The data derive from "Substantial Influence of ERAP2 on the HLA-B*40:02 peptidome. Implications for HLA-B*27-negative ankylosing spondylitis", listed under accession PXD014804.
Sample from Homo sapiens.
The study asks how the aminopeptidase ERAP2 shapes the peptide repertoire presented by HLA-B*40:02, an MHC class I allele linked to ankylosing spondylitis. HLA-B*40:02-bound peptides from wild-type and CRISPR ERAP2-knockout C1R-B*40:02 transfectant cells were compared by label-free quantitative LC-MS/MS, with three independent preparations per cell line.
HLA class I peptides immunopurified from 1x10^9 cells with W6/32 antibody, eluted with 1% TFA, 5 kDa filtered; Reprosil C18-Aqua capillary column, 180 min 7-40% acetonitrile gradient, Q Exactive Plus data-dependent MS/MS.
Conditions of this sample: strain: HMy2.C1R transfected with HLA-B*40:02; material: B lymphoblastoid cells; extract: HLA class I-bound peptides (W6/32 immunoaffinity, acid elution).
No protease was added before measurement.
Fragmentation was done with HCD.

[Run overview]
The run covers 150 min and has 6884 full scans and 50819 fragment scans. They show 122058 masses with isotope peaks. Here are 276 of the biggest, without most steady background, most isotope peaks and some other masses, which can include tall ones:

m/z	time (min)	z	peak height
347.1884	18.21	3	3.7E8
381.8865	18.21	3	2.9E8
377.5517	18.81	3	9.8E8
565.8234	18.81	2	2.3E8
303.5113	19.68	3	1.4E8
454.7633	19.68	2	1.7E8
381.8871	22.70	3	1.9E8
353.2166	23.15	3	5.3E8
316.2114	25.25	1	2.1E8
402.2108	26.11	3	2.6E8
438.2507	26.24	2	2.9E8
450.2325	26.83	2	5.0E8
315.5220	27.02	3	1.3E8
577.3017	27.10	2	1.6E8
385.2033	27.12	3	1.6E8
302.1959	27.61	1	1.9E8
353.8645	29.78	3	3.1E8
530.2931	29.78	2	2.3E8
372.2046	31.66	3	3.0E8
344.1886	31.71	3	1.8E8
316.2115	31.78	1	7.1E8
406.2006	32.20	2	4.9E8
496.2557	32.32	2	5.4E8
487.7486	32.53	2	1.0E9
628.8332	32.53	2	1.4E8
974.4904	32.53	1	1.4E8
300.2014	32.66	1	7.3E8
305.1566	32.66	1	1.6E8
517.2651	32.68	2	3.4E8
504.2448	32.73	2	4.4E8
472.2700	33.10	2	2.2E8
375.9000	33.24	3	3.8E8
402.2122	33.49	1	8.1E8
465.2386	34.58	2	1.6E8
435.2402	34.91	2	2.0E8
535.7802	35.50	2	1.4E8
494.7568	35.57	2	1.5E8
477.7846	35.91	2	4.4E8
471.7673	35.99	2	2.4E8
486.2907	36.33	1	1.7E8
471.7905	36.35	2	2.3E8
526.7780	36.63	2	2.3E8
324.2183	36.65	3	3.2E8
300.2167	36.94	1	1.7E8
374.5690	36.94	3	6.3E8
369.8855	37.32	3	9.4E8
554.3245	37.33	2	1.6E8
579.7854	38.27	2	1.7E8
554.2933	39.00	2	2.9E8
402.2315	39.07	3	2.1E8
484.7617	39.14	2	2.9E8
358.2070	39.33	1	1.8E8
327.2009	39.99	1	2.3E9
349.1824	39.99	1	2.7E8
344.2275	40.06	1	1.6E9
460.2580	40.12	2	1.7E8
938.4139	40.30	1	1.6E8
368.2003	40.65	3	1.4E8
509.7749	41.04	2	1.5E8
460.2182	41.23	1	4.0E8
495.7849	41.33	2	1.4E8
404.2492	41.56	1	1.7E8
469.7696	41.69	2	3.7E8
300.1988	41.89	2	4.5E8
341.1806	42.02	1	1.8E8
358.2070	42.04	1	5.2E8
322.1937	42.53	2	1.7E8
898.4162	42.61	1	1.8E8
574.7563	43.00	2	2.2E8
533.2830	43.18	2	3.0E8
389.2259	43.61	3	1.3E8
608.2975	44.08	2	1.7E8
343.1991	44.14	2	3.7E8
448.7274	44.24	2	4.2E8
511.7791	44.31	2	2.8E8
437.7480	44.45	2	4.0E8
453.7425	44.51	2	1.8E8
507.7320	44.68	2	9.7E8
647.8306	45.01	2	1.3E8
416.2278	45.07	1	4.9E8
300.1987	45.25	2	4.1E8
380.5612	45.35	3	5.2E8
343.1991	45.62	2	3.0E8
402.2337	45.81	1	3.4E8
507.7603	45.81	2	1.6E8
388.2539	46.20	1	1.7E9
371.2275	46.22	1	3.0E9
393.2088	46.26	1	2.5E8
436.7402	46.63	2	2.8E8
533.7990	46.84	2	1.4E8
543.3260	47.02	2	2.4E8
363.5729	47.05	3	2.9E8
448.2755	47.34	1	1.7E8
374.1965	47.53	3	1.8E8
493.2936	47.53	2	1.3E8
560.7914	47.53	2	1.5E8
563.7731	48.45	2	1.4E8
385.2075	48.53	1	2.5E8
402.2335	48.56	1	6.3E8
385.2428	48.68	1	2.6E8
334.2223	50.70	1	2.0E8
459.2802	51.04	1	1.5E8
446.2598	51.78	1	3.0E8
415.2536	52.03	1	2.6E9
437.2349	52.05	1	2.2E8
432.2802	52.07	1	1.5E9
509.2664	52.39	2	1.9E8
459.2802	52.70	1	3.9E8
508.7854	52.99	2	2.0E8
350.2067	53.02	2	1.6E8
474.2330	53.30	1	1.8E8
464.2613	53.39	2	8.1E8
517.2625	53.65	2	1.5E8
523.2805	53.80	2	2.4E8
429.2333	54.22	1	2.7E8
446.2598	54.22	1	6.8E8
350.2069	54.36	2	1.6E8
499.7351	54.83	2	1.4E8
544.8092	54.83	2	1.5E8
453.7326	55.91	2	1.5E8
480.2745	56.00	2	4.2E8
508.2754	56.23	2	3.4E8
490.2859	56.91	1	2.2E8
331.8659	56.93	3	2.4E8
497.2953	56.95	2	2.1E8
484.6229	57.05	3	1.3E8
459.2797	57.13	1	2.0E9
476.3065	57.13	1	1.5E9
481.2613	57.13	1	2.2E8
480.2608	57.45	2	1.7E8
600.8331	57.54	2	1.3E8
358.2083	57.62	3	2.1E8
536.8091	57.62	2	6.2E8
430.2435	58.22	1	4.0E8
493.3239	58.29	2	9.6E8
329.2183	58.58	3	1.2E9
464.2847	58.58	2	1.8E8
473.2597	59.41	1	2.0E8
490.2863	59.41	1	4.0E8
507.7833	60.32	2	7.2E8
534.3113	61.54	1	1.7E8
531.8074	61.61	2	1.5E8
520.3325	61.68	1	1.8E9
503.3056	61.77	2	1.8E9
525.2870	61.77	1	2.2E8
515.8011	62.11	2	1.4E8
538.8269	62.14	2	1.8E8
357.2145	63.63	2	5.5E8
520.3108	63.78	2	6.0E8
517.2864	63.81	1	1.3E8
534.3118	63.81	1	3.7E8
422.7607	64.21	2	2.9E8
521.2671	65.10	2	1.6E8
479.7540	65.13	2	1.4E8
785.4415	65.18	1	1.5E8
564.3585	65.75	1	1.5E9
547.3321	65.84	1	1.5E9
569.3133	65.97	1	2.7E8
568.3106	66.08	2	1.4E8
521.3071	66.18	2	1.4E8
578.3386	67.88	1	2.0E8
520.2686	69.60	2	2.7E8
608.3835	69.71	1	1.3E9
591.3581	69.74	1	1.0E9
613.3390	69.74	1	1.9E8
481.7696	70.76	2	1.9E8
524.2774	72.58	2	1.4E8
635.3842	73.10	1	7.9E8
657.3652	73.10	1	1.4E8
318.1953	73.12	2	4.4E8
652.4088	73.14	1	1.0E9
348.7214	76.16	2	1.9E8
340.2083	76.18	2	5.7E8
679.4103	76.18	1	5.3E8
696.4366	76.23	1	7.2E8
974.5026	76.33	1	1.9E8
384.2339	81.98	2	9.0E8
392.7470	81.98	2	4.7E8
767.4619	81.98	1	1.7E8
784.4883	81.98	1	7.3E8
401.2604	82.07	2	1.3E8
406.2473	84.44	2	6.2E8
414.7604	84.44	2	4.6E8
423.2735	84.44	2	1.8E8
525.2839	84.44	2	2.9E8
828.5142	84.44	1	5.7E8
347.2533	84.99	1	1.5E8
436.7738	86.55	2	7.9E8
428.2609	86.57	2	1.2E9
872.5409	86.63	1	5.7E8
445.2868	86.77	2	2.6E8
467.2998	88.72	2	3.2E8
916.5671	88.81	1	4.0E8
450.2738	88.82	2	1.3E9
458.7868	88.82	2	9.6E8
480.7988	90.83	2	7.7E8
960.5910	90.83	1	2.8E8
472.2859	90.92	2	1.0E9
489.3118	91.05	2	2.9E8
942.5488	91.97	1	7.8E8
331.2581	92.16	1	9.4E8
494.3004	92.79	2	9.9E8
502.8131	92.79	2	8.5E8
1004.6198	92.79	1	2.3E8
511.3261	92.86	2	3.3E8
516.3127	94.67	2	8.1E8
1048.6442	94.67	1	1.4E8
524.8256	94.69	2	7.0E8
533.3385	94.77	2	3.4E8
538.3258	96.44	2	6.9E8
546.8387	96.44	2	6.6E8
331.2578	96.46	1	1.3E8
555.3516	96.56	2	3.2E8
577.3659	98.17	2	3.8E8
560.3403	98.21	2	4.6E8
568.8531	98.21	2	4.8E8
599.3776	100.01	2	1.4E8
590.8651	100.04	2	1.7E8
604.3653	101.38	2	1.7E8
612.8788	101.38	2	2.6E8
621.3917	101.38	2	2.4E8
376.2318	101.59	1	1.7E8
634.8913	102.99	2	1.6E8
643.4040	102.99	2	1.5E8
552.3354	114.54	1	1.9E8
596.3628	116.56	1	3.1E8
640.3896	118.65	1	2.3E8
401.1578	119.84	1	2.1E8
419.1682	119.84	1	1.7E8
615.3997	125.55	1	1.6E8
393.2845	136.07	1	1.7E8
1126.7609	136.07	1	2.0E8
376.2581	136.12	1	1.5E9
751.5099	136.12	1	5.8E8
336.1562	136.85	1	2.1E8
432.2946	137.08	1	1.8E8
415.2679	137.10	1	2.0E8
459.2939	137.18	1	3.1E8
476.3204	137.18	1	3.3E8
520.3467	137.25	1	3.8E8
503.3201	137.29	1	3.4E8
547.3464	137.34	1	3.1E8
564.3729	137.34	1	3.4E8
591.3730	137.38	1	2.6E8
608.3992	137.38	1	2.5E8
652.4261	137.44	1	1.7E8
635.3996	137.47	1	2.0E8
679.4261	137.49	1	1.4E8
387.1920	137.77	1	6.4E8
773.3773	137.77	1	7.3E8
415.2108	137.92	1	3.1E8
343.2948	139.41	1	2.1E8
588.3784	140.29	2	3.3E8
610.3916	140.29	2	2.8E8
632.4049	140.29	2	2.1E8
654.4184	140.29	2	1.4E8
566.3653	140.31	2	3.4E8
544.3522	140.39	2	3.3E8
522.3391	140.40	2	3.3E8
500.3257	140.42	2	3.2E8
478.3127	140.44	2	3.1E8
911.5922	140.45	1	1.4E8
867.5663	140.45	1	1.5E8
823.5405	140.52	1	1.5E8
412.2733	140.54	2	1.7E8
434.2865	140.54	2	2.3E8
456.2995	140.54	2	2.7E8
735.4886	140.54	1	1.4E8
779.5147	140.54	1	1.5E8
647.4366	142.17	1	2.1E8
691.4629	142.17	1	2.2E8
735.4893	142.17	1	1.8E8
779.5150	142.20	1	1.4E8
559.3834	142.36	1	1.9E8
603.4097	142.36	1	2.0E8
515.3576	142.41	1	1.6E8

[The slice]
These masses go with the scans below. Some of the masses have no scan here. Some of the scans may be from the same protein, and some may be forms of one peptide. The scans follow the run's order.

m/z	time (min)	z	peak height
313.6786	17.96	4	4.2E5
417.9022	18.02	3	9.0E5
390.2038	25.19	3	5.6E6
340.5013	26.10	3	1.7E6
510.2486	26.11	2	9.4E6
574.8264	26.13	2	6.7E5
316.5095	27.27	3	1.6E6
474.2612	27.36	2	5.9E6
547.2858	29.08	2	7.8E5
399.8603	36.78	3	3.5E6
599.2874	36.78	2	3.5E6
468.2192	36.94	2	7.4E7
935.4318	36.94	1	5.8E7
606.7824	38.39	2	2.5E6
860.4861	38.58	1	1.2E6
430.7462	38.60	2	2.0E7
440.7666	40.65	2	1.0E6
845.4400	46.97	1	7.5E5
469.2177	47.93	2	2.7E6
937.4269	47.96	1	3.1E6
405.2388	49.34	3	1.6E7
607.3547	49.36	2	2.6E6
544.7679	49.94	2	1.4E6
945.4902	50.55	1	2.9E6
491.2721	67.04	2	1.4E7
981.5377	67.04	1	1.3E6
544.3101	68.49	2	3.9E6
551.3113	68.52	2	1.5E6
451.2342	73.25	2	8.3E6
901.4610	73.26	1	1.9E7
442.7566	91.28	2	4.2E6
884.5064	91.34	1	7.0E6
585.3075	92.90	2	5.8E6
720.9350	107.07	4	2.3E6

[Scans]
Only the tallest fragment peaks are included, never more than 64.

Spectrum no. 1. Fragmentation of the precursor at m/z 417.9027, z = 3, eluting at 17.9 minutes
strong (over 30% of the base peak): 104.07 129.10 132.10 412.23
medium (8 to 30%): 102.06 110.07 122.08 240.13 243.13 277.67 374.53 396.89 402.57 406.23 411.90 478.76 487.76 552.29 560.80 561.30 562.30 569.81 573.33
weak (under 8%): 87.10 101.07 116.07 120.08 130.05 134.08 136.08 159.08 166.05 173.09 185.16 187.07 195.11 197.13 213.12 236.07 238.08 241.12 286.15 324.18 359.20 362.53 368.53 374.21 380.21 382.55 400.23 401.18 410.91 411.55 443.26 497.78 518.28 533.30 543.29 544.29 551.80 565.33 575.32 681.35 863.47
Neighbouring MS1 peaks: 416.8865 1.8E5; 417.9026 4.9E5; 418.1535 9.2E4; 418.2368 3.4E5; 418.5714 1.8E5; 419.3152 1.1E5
Annotation:
- 132.10: y1
- 518.28: y4
- 681.35: y5
- 497.78: y8^2
- 562.30: y9^2
- 443.26: b4
- 560.80: b9^2
- 243.13: y2-18
- 240.13: b2-18
- 241.12: b2-17
- 277.67: b5-17^2
- 359.20: b6-17^2
- 487.76: b8-17^2
- 551.80: b9-18^2
- 552.29: b9-17^2
- 411.90: precursor-18^3
- 412.23: precursor-17^3
- 102.06: imm(E)
- 136.08: imm(Y)
Sequence: KEKGKYKEEL 99%
Protein: Ribosomal protein uL24-like (RPL26L1, Q9UNX3)

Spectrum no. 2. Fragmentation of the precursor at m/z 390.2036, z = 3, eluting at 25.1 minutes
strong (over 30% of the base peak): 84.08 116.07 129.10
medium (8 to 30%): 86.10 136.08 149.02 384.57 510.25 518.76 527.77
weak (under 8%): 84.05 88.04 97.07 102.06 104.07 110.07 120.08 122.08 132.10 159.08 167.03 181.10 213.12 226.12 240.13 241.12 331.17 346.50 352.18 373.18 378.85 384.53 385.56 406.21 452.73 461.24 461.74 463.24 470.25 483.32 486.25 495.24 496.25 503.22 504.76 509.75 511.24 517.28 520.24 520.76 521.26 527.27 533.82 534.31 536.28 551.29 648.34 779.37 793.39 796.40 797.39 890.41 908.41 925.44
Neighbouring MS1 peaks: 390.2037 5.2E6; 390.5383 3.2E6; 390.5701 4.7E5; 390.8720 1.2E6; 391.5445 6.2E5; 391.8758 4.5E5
Annotation:
- 116.07: y1
- 520.76: y8^2
- 520.24: b4
- 648.34: b5
- 470.25: b7^2
- 527.27: b8^2
- 240.13: b2-18
- 241.12: b2-17
- 503.22: b4-17
- 461.24: b7-18^2
- 461.74: b7-17^2
- 518.76: b8-17^2
- 384.53: precursor-17^3
- 406.21: internal KYN
- 84.05: imm(E-18)
- 84.08: imm(K-17)
- 88.04: imm(D)
- 102.06: imm(E)
- 120.08: imm(F)
- 136.08: imm(Y)
- 521.26: y8^2 isotope
Sequence: KEFDKKYNP 99%
Protein: Dynein light chain 1, cytoplasmic (DYNLL1, P63167) (or a close relative)

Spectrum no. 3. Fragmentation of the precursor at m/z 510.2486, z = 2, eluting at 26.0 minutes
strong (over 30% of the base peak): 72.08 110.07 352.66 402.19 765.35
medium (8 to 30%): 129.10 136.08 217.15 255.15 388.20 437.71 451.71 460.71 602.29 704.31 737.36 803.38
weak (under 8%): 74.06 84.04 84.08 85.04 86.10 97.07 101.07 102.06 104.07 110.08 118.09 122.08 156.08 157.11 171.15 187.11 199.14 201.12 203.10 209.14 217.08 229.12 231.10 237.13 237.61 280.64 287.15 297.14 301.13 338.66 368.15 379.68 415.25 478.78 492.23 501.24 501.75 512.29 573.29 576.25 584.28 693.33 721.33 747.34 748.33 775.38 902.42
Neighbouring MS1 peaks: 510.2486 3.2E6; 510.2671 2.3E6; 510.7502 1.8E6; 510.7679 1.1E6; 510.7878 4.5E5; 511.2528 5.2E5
Annotation:
- 118.09: y1
- 255.15: y2
- 501.24: b5
- 602.29: b6
- 765.35: b7
- 902.42: b8
- 451.71: b8^2
- 237.13: y2-18
- 584.28: b6-18
- 747.34: b7-18
- 748.33: b7-17
- 737.36: a7
- 301.13: internal YH
- 72.08: imm(V)
- 74.06: imm(T)
- 84.04: imm(E-18)
- 102.06: imm(E)
- 110.07: imm(H)
- 136.08: imm(Y)
Sequence: RETGGTYHV 99%
Protein: General transcription factor IIH subunit 2 (GTF2H2, Q13888) (or a close relative)
Likely co-fragmented peptide: TEHAHQVVV, 2+, precursor 510.27. Ions: y2 217.15, b2 231.10, b3 368.15, b5 576.25, b6 704.31, b7 803.38

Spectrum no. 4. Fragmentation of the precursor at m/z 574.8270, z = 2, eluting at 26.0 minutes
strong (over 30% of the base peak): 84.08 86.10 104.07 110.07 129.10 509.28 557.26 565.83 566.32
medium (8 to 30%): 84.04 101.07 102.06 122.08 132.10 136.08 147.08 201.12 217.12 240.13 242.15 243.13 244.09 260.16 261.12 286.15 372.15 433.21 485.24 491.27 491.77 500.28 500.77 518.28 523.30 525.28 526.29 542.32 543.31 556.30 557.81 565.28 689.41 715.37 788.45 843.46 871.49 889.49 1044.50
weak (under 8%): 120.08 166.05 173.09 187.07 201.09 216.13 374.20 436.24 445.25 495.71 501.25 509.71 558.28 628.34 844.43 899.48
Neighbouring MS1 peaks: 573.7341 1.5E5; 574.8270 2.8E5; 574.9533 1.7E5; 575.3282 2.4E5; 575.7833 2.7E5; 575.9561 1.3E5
Annotation:
- 132.10: y1
- 260.16: y2
- 286.15: b2
- 689.41: b5
- 889.49: b7
- 445.25: b7^2
- 509.28: b8^2
- 242.15: y2-18
- 243.13: y2-17
- 500.77: b8-17^2
- 84.04: imm(E-18)
- 84.08: imm(K-17)
- 86.10: imm(L/I)
- 101.07: imm(Q)
- 102.06: imm(E)
- 120.08: imm(F)
Sequence: REFKKAEQL 99%
Protein: Amyloid protein-binding protein 2 (APPBP2, Q92624)

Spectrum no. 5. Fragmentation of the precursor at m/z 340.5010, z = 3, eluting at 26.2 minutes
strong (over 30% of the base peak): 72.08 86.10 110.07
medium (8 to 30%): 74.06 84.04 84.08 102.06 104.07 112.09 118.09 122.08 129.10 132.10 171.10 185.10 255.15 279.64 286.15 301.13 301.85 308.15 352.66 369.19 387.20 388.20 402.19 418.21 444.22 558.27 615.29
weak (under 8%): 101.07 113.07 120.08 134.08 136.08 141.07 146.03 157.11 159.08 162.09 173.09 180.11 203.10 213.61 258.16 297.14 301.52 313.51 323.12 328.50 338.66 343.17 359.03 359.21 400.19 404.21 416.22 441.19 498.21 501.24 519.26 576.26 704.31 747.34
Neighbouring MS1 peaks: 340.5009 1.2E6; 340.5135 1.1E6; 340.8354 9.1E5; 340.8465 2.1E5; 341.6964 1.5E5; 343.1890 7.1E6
Same neutral mass as scan 3, at another charge and at about the same time. Recurring here: that scan's b5, y1 and y2.
Annotation:
- 118.09: y1
- 255.15: y2
- 418.21: y3
- 519.26: y4
- 286.15: b2
- 387.20: b3
- 444.22: b4
- 501.24: b5
- 558.27: y5-18
- 279.64: y5-18^2
- 615.29: y6-18
- 308.15: y6-18^2
- 369.19: b3-18
- 185.10: b3-18^2
- 213.61: b4-18^2
- 747.34: b7-18
- 258.16: a2
- 359.21: a3
- 416.22: a4
- 141.07: internal TG-18
- 159.08: internal TG
- 301.13: internal YH
- 72.08: imm(V)
- 74.06: imm(T)
- 84.04: imm(E-18)
- 102.06: imm(E)
- 110.07: imm(H)
- 112.09: imm(R-17)
- 136.08: imm(Y)
Sequence: RETGGTYHV 99%
Protein: General transcription factor IIH subunit 2 (GTF2H2, Q13888) (or a close relative)

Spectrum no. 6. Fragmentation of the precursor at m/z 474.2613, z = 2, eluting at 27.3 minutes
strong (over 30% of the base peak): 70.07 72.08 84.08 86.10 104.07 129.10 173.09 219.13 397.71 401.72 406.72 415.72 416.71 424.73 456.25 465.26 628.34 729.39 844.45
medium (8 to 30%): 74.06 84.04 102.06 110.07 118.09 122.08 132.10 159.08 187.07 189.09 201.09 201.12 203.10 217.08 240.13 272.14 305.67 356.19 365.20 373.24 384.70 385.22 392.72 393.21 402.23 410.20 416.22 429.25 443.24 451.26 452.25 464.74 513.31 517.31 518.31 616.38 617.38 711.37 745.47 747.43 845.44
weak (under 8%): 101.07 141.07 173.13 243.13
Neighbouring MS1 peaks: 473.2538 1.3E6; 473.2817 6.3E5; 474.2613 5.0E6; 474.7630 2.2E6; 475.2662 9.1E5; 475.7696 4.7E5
Annotation:
- 118.09: y1
- 219.13: y2
- 272.14: b2
- 385.22: b3
- 513.31: b4
- 628.34: b5
- 729.39: b6
- 365.20: b6^2
- 415.72: b7^2
- 201.12: y2-18
- 305.67: b5-18^2
- 711.37: b6-18
- 356.19: b6-18^2
- 406.72: b7-18^2
- 465.26: precursor-18^2
- 72.08: imm(V)
- 74.06: imm(T)
- 84.08: imm(K-17)
- 86.10: imm(L/I)
Sequence: RDIKDTTV 99%
Protein: 26S proteasome non-ATPase regulatory subunit 7 (PSMD7, P51665)

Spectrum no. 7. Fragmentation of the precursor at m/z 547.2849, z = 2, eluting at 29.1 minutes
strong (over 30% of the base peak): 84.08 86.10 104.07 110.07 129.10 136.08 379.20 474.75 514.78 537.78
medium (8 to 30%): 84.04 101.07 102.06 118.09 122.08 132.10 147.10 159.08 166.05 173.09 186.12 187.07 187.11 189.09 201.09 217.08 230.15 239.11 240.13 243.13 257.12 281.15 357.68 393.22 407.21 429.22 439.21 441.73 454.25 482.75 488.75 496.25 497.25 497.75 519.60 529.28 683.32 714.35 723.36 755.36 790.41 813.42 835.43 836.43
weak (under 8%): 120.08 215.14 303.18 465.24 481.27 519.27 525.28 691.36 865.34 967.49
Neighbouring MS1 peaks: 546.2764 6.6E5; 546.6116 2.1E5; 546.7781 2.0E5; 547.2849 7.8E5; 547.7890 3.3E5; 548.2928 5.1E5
Annotation:
- 118.09: y1
- 281.15: y2
- 454.25: y7^2
- 187.07: b2
- 714.35: b6
- 357.68: b6^2
- 813.42: b7
- 407.21: b7^2
- 488.75: b8^2
- 159.08: a2
- 84.04: imm(E-18)
- 84.08: imm(K-17)
- 101.07: imm(Q)
- 102.06: imm(E)
- 136.08: imm(Y)
Sequence: GEQRKDVYV 70%
Protein: Lamina-associated polypeptide 2, isoform alpha (TMPO, P42166), if the peptide is right

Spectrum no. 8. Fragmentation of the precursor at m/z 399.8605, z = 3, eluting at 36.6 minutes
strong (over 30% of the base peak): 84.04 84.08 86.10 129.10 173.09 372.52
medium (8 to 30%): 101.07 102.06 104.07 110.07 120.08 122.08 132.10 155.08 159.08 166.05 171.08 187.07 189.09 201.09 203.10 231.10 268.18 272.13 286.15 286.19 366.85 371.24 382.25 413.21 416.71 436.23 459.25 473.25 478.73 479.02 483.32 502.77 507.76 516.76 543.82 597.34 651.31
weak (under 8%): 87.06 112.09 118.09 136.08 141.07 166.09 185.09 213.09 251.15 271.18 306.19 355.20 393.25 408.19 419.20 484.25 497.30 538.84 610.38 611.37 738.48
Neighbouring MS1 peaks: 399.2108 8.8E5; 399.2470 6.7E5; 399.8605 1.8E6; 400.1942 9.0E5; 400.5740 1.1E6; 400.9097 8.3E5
Annotation:
- 166.05: y1
- 651.31: y5
- 272.13: b2
- 419.20: b3
- 416.71: b6^2
- 473.25: b7^2
- 516.76: b8^2
- 189.09: y2-64
- 408.19: b6-17^2
- 507.76: b8-18^2
- 84.04: imm(E-18)
- 86.10: imm(L/I)
- 101.07: imm(Q)
- 102.06: imm(E)
- 112.09: imm(R-17)
- 120.08: imm(F)
Sequence: RDFQERLSM[+15.9949] 99%
Protein: Rho guanine nucleotide exchange factor 18 (ARHGEF18, Q6ZSZ5)

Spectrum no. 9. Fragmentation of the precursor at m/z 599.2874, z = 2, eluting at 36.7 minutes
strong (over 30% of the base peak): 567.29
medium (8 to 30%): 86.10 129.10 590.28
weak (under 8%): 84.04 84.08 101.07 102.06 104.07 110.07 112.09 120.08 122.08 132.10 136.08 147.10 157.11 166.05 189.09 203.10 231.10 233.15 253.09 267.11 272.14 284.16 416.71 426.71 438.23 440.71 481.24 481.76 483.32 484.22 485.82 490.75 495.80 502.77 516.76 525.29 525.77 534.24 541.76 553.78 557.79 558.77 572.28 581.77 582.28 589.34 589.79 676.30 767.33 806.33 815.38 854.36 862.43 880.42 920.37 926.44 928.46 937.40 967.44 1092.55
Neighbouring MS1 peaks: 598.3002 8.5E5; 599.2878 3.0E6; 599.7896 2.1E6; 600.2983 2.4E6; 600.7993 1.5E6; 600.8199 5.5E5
Same neutral mass as scan 8, in a different charge state and at about the same time. Shared peaks include scan 8's b2, b6^2, b8^2 and y1.
Annotation:
- 166.05: y1
- 253.09: y2
- 926.44: y7
- 272.14: b2
- 676.30: b5
- 416.71: b6^2
- 516.76: b8^2
- 189.09: y2-64
- 815.38: b6-17
- 928.46: b7-17
- 567.29: precursor-64^2
- 590.28: precursor-18^2
- 84.04: imm(E-18)
- 86.10: imm(L/I)
- 101.07: imm(Q)
- 102.06: imm(E)
- 112.09: imm(R-17)
- 120.08: imm(F)
Sequence: RDFQERLSM[+15.9949] 99%
Protein: Rho guanine nucleotide exchange factor 18 (ARHGEF18, Q6ZSZ5)

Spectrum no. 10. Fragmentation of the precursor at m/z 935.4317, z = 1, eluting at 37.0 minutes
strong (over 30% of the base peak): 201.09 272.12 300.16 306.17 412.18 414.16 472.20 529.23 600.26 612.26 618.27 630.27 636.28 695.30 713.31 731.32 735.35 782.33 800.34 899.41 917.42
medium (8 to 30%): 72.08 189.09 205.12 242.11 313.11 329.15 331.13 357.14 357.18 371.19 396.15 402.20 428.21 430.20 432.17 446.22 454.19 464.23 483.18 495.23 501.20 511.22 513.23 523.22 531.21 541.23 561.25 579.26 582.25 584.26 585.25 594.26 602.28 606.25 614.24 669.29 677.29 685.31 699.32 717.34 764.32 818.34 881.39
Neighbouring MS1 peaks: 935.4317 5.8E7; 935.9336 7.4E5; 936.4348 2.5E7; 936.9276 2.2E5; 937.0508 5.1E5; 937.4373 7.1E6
Annotation:
- 205.12: y2
- 306.17: y3
- 464.23: y5
- 579.26: y6
- 636.28: y7
- 735.35: y8
- 201.09: b2
- 300.16: b3
- 357.18: b4
- 472.20: b5
- 529.23: b6
- 630.27: b7
- 731.32: b8
- 446.22: y5-18
- 561.25: y6-18
- 618.27: y7-18
- 717.34: y8-18
- 454.19: b5-18
- 511.22: b6-18
- 612.26: b7-18
- 713.31: b8-18
- 800.34: b9-18
- 602.28: a7
- 917.42: precursor-18
- 189.09: internal TS
- 272.12: internal VGD
- 329.15: internal VGDG
- 331.13: internal GDGT
- 72.08: imm(V)
Sequence: AEVGDGTTSV 99%
Protein: T-complex protein 1 subunit eta (CCT7, Q99832)

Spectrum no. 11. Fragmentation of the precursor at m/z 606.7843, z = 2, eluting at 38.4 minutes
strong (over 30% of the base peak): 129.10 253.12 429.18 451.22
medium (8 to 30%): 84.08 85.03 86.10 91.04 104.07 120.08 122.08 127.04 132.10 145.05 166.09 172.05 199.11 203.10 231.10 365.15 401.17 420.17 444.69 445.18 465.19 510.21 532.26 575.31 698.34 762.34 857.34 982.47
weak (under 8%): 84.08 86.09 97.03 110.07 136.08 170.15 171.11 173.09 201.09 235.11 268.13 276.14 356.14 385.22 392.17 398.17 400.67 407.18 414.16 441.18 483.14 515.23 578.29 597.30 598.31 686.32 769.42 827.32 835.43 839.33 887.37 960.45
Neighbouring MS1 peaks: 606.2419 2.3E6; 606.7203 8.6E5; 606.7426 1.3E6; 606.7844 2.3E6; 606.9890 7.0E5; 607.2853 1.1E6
Annotation:
- 166.09: y1
- 253.12: y2
- 451.22: y4
- 835.43: y8
- 982.47: y9
- 231.10: b2
- 762.34: b7
- 960.45: b9
- 235.11: y2-18
- 698.34: b7-64
- 203.10: a2
- 385.22: internal KQGA
- 120.08: imm(F)
Sequence: TEM[+15.9949]KQGAPTSF 99%
Protein: Heterogeneous nuclear ribonucleoprotein U-like protein 1 (HNRNPUL1, Q9BUJ2)

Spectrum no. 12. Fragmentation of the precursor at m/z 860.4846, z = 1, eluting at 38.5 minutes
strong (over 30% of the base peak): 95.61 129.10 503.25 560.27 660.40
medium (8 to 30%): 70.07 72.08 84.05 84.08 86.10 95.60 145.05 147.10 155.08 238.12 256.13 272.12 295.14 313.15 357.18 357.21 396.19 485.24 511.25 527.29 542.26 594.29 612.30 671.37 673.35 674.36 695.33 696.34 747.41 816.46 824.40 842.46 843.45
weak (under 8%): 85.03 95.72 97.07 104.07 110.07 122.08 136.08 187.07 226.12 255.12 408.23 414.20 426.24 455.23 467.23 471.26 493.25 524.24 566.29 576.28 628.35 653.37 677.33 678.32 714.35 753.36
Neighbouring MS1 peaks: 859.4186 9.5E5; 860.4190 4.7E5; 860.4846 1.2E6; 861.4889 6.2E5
Annotation:
- 660.40: y6
- 272.12: b3
- 527.29: b5
- 628.35: b6
- 842.46: precursor-18
- 843.45: precursor-17
- 72.08: imm(V)
- 84.05: imm(E-18)
- 86.10: imm(L/I)
Sequence: AEAVRTTL 90%
Protein: T-complex protein 1 subunit eta (CCT7, Q99832)

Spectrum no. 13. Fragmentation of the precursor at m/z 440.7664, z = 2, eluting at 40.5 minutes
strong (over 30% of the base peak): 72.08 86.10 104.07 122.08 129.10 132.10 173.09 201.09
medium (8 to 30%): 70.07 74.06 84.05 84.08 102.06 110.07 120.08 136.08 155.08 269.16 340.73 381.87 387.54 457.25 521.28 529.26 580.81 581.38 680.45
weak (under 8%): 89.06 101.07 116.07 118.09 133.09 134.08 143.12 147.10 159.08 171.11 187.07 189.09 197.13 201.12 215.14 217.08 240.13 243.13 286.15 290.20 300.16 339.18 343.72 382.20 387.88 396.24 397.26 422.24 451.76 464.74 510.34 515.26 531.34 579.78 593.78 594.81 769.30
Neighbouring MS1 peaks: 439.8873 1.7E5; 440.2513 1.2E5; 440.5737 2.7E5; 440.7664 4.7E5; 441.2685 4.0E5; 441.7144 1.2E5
Annotation:
- 132.10: y1
- 269.16: y2
- 397.26: y3
- 510.34: y4
- 581.38: y5
- 680.45: y6
- 340.73: y6^2
- 201.09: b2
- 300.16: b3
- 396.24: y7-18^2
- 173.09: a2
- 143.12: internal VA-28
- 171.11: internal VA
- 72.08: imm(V)
- 84.05: imm(E-18)
- 84.08: imm(K-17)
- 86.10: imm(L/I)
- 102.06: imm(E)
- 110.07: imm(H)
Sequence: AEVALKHL 98%
Protein: RISC-loading complex subunit TARBP2 (TARBP2, Q15633)

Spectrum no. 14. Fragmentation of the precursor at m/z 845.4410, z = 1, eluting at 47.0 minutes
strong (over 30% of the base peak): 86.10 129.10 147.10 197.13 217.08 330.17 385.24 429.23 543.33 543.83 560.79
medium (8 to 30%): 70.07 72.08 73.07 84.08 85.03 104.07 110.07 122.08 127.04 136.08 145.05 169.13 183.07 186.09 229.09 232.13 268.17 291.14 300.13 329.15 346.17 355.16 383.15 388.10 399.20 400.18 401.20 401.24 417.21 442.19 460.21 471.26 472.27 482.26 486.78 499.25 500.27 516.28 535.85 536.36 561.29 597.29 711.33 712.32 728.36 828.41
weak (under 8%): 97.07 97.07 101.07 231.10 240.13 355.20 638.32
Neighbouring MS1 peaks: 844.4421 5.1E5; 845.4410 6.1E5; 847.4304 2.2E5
Annotation:
- 232.13: y2
- 346.17: y3
- 417.21: y4
- 516.28: y5
- 217.08: b2
- 330.17: b3
- 429.23: b4
- 500.27: b5
- 728.36: b7
- 399.20: y4-18
- 400.18: y4-17
- 499.25: y5-17
- 482.26: b5-18
- 597.29: b6-17
- 711.33: b7-17
- 401.24: a4
- 828.41: precursor-17
- 300.13: internal ANN
- 72.08: imm(V)
- 86.10: imm(L/I)
Sequence: SELVANNV 99%
Protein: Lamina-associated polypeptide 2, isoform alpha (TMPO, P42166)

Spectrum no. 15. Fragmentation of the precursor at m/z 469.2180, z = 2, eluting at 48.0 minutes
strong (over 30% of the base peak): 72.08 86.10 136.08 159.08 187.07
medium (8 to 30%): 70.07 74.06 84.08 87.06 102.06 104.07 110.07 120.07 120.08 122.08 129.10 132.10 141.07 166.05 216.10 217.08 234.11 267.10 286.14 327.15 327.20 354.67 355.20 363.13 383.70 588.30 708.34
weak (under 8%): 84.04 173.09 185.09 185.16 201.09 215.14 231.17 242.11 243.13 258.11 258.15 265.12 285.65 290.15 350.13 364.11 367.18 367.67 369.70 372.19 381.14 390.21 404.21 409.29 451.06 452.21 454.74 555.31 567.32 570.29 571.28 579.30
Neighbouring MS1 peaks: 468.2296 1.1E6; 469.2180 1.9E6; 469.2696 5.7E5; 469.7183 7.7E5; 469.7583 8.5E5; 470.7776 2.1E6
Annotation:
- 120.07: y1
- 234.11: y2
- 404.21: y4
- 588.30: y6
- 187.07: b2
- 350.13: b3
- 102.06: y1-18
- 216.10: y2-18
- 217.08: y2-17
- 570.29: y6-18
- 571.28: y6-17
- 159.08: a2
- 185.09: internal PS
- 242.11: internal PSG
- 258.15: internal SGI
- 372.19: internal SGIN
- 70.07: imm(P)
- 74.06: imm(T)
- 84.04: imm(E-18)
- 86.10: imm(L/I)
- 87.06: imm(N)
- 136.08: imm(Y)
Sequence: GEYPSGINT 98%
Protein: CCR4-NOT transcription complex subunit 8 (CNOT8, Q9UFF9)

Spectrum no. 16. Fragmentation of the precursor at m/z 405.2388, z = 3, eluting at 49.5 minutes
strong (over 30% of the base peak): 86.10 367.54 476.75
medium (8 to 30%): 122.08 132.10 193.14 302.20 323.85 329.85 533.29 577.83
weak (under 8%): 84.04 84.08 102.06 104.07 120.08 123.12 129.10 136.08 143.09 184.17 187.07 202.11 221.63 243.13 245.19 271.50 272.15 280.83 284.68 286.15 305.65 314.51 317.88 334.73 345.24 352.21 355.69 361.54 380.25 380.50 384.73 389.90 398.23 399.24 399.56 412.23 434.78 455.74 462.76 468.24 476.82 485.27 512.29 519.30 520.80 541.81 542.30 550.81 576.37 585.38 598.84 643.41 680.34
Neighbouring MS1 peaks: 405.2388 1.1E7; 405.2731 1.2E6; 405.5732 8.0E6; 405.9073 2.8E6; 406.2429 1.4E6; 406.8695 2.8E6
Annotation:
- 132.10: y1
- 245.19: y2
- 643.41: y5
- 286.15: b2
- 221.63: b3^2
- 485.27: b7^2
- 541.81: b8^2
- 520.80: y8-17^2
- 355.69: b5-17^2
- 412.23: b6-17^2
- 476.75: b7-17^2
- 533.29: b8-17^2
- 399.24: precursor-18^3
- 399.56: precursor-17^3
- 84.04: imm(E-18)
- 86.10: imm(L/I)
- 102.06: imm(E)
- 542.30: b8^2 isotope
Sequence: RERERLELL 95%
Protein: Rho guanine nucleotide exchange factor 18 (ARHGEF18, Q6ZSZ5)

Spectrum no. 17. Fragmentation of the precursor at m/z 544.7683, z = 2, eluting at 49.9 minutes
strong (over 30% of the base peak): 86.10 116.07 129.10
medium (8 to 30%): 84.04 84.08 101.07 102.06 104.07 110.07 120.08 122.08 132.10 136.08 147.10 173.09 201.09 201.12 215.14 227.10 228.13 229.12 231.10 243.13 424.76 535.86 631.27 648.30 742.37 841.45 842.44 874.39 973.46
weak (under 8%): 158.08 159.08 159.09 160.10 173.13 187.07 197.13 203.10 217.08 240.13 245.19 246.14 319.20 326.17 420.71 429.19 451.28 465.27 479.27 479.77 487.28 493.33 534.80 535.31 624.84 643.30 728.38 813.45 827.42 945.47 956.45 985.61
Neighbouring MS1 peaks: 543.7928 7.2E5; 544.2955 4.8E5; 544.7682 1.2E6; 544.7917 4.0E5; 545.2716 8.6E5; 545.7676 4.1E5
Annotation:
- 116.07: y1
- 215.14: y2
- 648.30: b5
- 874.39: b7
- 973.46: b8
- 197.13: y2-18
- 326.17: y3-18
- 240.13: b2-18
- 631.27: b5-17
- 429.19: b7-17^2
- 945.47: a8
- 84.04: imm(E-18)
- 84.08: imm(K-17)
- 102.06: imm(E)
- 120.08: imm(F)
Sequence: KEFENPEVP 90%
Protein: Double-strand-break repair protein rad21 homolog (RAD21, O60216)

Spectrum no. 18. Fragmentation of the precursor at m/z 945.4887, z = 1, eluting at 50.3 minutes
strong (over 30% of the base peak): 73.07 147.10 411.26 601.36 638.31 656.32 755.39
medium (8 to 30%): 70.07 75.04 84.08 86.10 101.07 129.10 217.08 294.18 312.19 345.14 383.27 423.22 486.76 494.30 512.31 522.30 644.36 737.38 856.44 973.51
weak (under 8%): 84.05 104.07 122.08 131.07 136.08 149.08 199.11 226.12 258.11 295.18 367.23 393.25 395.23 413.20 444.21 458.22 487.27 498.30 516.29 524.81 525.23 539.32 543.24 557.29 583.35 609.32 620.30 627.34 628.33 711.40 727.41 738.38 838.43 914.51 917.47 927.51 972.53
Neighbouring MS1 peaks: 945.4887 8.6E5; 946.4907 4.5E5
Annotation:
- 601.36: y6
- 217.08: b2
- 345.14: b3
- 458.22: b4
- 557.29: b5
- 628.33: b6
- 727.41: b7
- 856.44: b8
- 583.35: y6-18
- 711.40: y7-18
- 838.43: b8-18
- 84.05: imm(E-18)
- 86.10: imm(L/I)
- 101.07: imm(Q)
Sequence: TDQLVAVEA 90%; SEQPTLVTA 5%
The fragments do not clearly separate these candidates.
Protein: Protein unc-45 homolog B (UNC45B, Q8IWX7)

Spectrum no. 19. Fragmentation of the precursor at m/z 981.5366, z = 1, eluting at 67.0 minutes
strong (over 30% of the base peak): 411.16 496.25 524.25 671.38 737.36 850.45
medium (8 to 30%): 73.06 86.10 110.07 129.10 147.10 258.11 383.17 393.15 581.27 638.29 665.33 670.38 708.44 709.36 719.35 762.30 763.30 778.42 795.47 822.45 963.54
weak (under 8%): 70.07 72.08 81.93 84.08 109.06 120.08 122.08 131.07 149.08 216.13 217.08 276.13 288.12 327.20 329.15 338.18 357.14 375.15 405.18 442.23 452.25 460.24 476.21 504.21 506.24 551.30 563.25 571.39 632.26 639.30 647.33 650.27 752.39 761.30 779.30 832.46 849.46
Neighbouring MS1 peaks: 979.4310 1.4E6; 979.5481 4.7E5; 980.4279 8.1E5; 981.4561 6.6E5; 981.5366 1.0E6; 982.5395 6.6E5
Annotation:
- 571.39: y6
- 708.44: y7
- 795.47: y8
- 411.16: b4
- 524.25: b5
- 581.27: b6
- 638.29: b7
- 737.36: b8
- 850.45: b9
- 506.24: b5-18
- 719.35: b8-18
- 383.17: a4
- 496.25: a5
- 709.36: a8
- 822.45: a9
- 217.08: internal ES
- 327.20: internal IGGV
- 338.18: internal SHI
- 72.08: imm(V)
- 86.10: imm(L/I)
- 110.07: imm(H)
Sequence: GESHIGGVLL 99%
Protein: Fermitin family homolog 3 (FERMT3, Q86UX7)

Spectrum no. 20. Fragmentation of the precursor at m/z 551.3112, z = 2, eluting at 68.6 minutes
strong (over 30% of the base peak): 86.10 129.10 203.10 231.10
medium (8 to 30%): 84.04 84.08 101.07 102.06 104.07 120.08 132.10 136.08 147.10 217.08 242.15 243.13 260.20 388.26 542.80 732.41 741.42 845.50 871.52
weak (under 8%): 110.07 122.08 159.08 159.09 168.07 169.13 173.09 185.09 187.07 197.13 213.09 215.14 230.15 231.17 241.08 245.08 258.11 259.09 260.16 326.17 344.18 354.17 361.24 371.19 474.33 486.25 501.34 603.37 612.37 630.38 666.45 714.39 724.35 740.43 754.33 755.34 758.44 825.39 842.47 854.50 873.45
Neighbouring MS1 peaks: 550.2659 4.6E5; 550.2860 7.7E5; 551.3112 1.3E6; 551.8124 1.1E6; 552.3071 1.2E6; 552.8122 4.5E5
Annotation:
- 132.10: y1
- 260.16: y2
- 388.26: y3
- 501.34: y4
- 630.38: y5
- 758.44: y6
- 871.52: y7
- 231.10: b2
- 344.18: b3
- 242.15: y2-18
- 243.13: y2-17
- 612.37: y5-18
- 740.43: y6-18
- 741.42: y6-17
- 854.50: y7-17
- 213.09: b2-18
- 326.17: b3-18
- 203.10: a2
- 542.80: precursor-17^2
- 258.11: internal QE
- 371.19: internal ELQ
- 84.04: imm(E-18)
- 84.08: imm(K-17)
- 86.10: imm(L/I)
- 101.07: imm(Q)
- 102.06: imm(E)
Sequence: TELQELKQL 99%
Protein: TBC1 domain family member 24 (TBC1D24, Q9ULP9)

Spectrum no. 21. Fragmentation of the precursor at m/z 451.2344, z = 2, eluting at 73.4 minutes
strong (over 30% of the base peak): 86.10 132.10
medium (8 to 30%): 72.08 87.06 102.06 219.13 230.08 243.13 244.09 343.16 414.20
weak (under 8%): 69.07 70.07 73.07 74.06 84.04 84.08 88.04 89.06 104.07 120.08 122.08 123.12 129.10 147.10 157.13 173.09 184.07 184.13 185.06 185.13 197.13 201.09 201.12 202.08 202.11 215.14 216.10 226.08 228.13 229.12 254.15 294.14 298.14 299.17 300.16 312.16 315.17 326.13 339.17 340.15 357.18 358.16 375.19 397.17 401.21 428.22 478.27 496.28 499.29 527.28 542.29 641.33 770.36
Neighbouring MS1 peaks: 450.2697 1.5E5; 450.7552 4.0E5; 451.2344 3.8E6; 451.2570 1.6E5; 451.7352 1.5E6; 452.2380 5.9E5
Annotation:
- 132.10: y1
- 375.19: y3
- 230.08: b2
- 343.16: b3
- 414.20: b4
- 527.28: b5
- 641.33: b6
- 770.36: b7
- 243.13: y2-18
- 357.18: y3-18
- 358.16: y3-17
- 542.29: y5-17
- 326.13: b3-17
- 397.17: b4-17
- 87.06: a1
- 202.08: a2
- 315.17: a3
- 499.29: a5
- 157.13: internal IA-28
- 185.13: internal IA
- 201.12: internal DI-28
- 216.10: internal NE-28
- 226.08: internal NE-18
- 228.13: internal IN
- 229.12: internal DI
- 244.09: internal NE
- 299.17: internal AIN
- 300.16: internal DIA
- 428.22: internal AINE
- 84.04: imm(E-18)
- 86.10: imm(L/I)
- 88.04: imm(D)
- 102.06: imm(E)
Sequence: NDIAINEL 99%
Protein: 26S proteasome non-ATPase regulatory subunit 7 (PSMD7, P51665)

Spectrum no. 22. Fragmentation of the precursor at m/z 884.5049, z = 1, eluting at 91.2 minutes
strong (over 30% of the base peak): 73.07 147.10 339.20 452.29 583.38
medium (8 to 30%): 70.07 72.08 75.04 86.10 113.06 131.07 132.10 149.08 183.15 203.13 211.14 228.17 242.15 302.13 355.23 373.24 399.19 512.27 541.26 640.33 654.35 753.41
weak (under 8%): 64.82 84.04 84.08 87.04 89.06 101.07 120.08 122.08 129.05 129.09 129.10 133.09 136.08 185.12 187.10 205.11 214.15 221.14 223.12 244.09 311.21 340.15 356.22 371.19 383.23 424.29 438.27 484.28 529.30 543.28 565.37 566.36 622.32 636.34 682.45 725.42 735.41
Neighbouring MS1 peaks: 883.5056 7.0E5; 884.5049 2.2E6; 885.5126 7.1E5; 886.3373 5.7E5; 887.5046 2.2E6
Annotation:
- 132.10: y1
- 373.24: y3
- 583.38: y5
- 682.45: y6
- 302.13: b3
- 399.19: b4
- 512.27: b5
- 640.33: b6
- 753.41: b7
- 355.23: y3-18
- 566.36: y5-17
- 622.32: b6-18
- 735.41: b7-18
- 371.19: a4
- 484.28: a5
- 725.42: a7
- 339.20: internal PIQ
- 438.27: internal VPIQ
- 452.29: internal PIQL
- 70.07: imm(P)
- 72.08: imm(V)
- 84.04: imm(Q-17)
- 86.10: imm(L/I)
- 101.07: imm(Q)
Sequence: SDVPIQLL 99%
Protein: Rho guanine nucleotide exchange factor 18 (ARHGEF18, Q6ZSZ5)

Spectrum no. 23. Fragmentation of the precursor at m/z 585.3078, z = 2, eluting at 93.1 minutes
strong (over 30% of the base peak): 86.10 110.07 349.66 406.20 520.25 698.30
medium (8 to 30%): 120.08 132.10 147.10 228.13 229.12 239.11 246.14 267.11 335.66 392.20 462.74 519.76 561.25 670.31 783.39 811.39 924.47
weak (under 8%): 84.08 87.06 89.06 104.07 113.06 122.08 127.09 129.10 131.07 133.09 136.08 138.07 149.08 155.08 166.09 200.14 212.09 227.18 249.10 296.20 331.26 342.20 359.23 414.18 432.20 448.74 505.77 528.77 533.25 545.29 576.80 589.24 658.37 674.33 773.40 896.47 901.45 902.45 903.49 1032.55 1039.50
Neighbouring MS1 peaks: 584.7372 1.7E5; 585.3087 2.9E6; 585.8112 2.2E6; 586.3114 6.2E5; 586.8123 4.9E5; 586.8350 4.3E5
Annotation:
- 132.10: y1
- 246.14: y2
- 359.23: y3
- 1032.55: y8
- 267.11: b2
- 414.18: b3
- 561.25: b4
- 698.30: b5
- 349.66: b5^2
- 811.39: b6
- 406.20: b6^2
- 924.47: b7
- 462.74: b7^2
- 519.76: b8^2
- 228.13: y2-18
- 229.12: y2-17
- 342.20: y3-17
- 249.10: b2-18
- 239.11: a2
- 533.25: a4
- 670.31: a5
- 783.39: a6
- 896.47: a7
- 576.80: precursor-17^2
- 227.18: internal IL
- 432.20: internal FFH
- 545.29: internal FFHI
- 86.10: imm(L/I)
- 87.06: imm(N)
- 110.07: imm(H)
- 120.08: imm(F)
Sequence: HEFFHILNL 99%
Protein: CCR4-NOT transcription complex subunit 8 (CNOT8, Q9UFF9)

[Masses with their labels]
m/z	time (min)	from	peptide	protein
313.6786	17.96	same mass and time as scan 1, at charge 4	KEKGKYKEEL	RPL26L1
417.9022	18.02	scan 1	KEKGKYKEEL	RPL26L1
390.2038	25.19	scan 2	KEFDKKYNP	DYNLL1 (or a close relative)
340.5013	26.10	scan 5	RETGGTYHV	GTF2H2 (or a close relative)
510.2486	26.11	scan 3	RETGGTYHV	GTF2H2 (or a close relative)
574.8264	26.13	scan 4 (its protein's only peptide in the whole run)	REFKKAEQL	APPBP2 (rests on one peptide)
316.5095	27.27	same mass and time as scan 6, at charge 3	RDIKDTTV	PSMD7
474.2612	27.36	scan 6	RDIKDTTV	PSMD7
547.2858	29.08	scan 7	GEQRKDVYV (uncertain)	TMPO, if the peptide is right
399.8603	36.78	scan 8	RDFQERLSM[+15.9949]	ARHGEF18
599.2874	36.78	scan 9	RDFQERLSM[+15.9949]	ARHGEF18
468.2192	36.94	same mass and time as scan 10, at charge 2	AEVGDGTTSV	CCT7
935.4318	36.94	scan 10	AEVGDGTTSV	CCT7
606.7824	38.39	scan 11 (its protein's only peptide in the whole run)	TEM[+15.9949]KQGAPTSF	HNRNPUL1 (rests on one peptide)
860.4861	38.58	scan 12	AEAVRTTL	CCT7
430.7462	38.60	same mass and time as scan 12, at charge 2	AEAVRTTL	CCT7
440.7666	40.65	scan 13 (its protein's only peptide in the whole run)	AEVALKHL	TARBP2 (rests on one peptide)
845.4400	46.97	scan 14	SELVANNV	TMPO
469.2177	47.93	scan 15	GEYPSGINT	CNOT8
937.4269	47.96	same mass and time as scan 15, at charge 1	GEYPSGINT	CNOT8
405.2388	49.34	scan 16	RERERLELL	ARHGEF18
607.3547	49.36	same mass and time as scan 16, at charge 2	RERERLELL	ARHGEF18
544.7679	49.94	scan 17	KEFENPEVP	RAD21
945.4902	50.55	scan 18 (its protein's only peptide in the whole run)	TDQLVAVEA	UNC45B (rests on one peptide)
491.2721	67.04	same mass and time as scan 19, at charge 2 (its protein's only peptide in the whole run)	GESHIGGVLL	FERMT3 (rests on one peptide)
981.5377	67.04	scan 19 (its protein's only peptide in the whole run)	GESHIGGVLL	FERMT3 (rests on one peptide)
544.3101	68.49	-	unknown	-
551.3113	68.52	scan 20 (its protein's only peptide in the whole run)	TELQELKQL	TBC1D24 (rests on one peptide)
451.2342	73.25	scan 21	NDIAINEL	PSMD7
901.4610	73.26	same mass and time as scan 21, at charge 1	NDIAINEL	PSMD7
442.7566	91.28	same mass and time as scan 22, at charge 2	SDVPIQLL	ARHGEF18
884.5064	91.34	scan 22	SDVPIQLL	ARHGEF18
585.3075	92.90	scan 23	HEFFHILNL	CNOT8
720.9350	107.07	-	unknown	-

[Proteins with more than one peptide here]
- Scans 6 and 21: 2 peptides of 26S proteasome non-ATPase regulatory subunit 7 (PSMD7, P51665). These scans cover residues 104-111 and 177-184 of its 324 residues.
- Scans 8, 9, 16 and 22: 3 peptides of Rho guanine nucleotide exchange factor 18 (ARHGEF18, Q6ZSZ5). These scans cover residues 814-822, 1132-1140 and 1212-1219 of its 1361 residues.
- Scans 10 and 12: 2 peptides of T-complex protein 1 subunit eta (CCT7, Q99832). These scans cover residues 33-40 and 88-97 of its 543 residues.
- Scans 15 and 23: 2 peptides of CCR4-NOT transcription complex subunit 8 (CNOT8, Q9UFF9). These scans cover residues 86-94 and 179-187 of its 292 residues.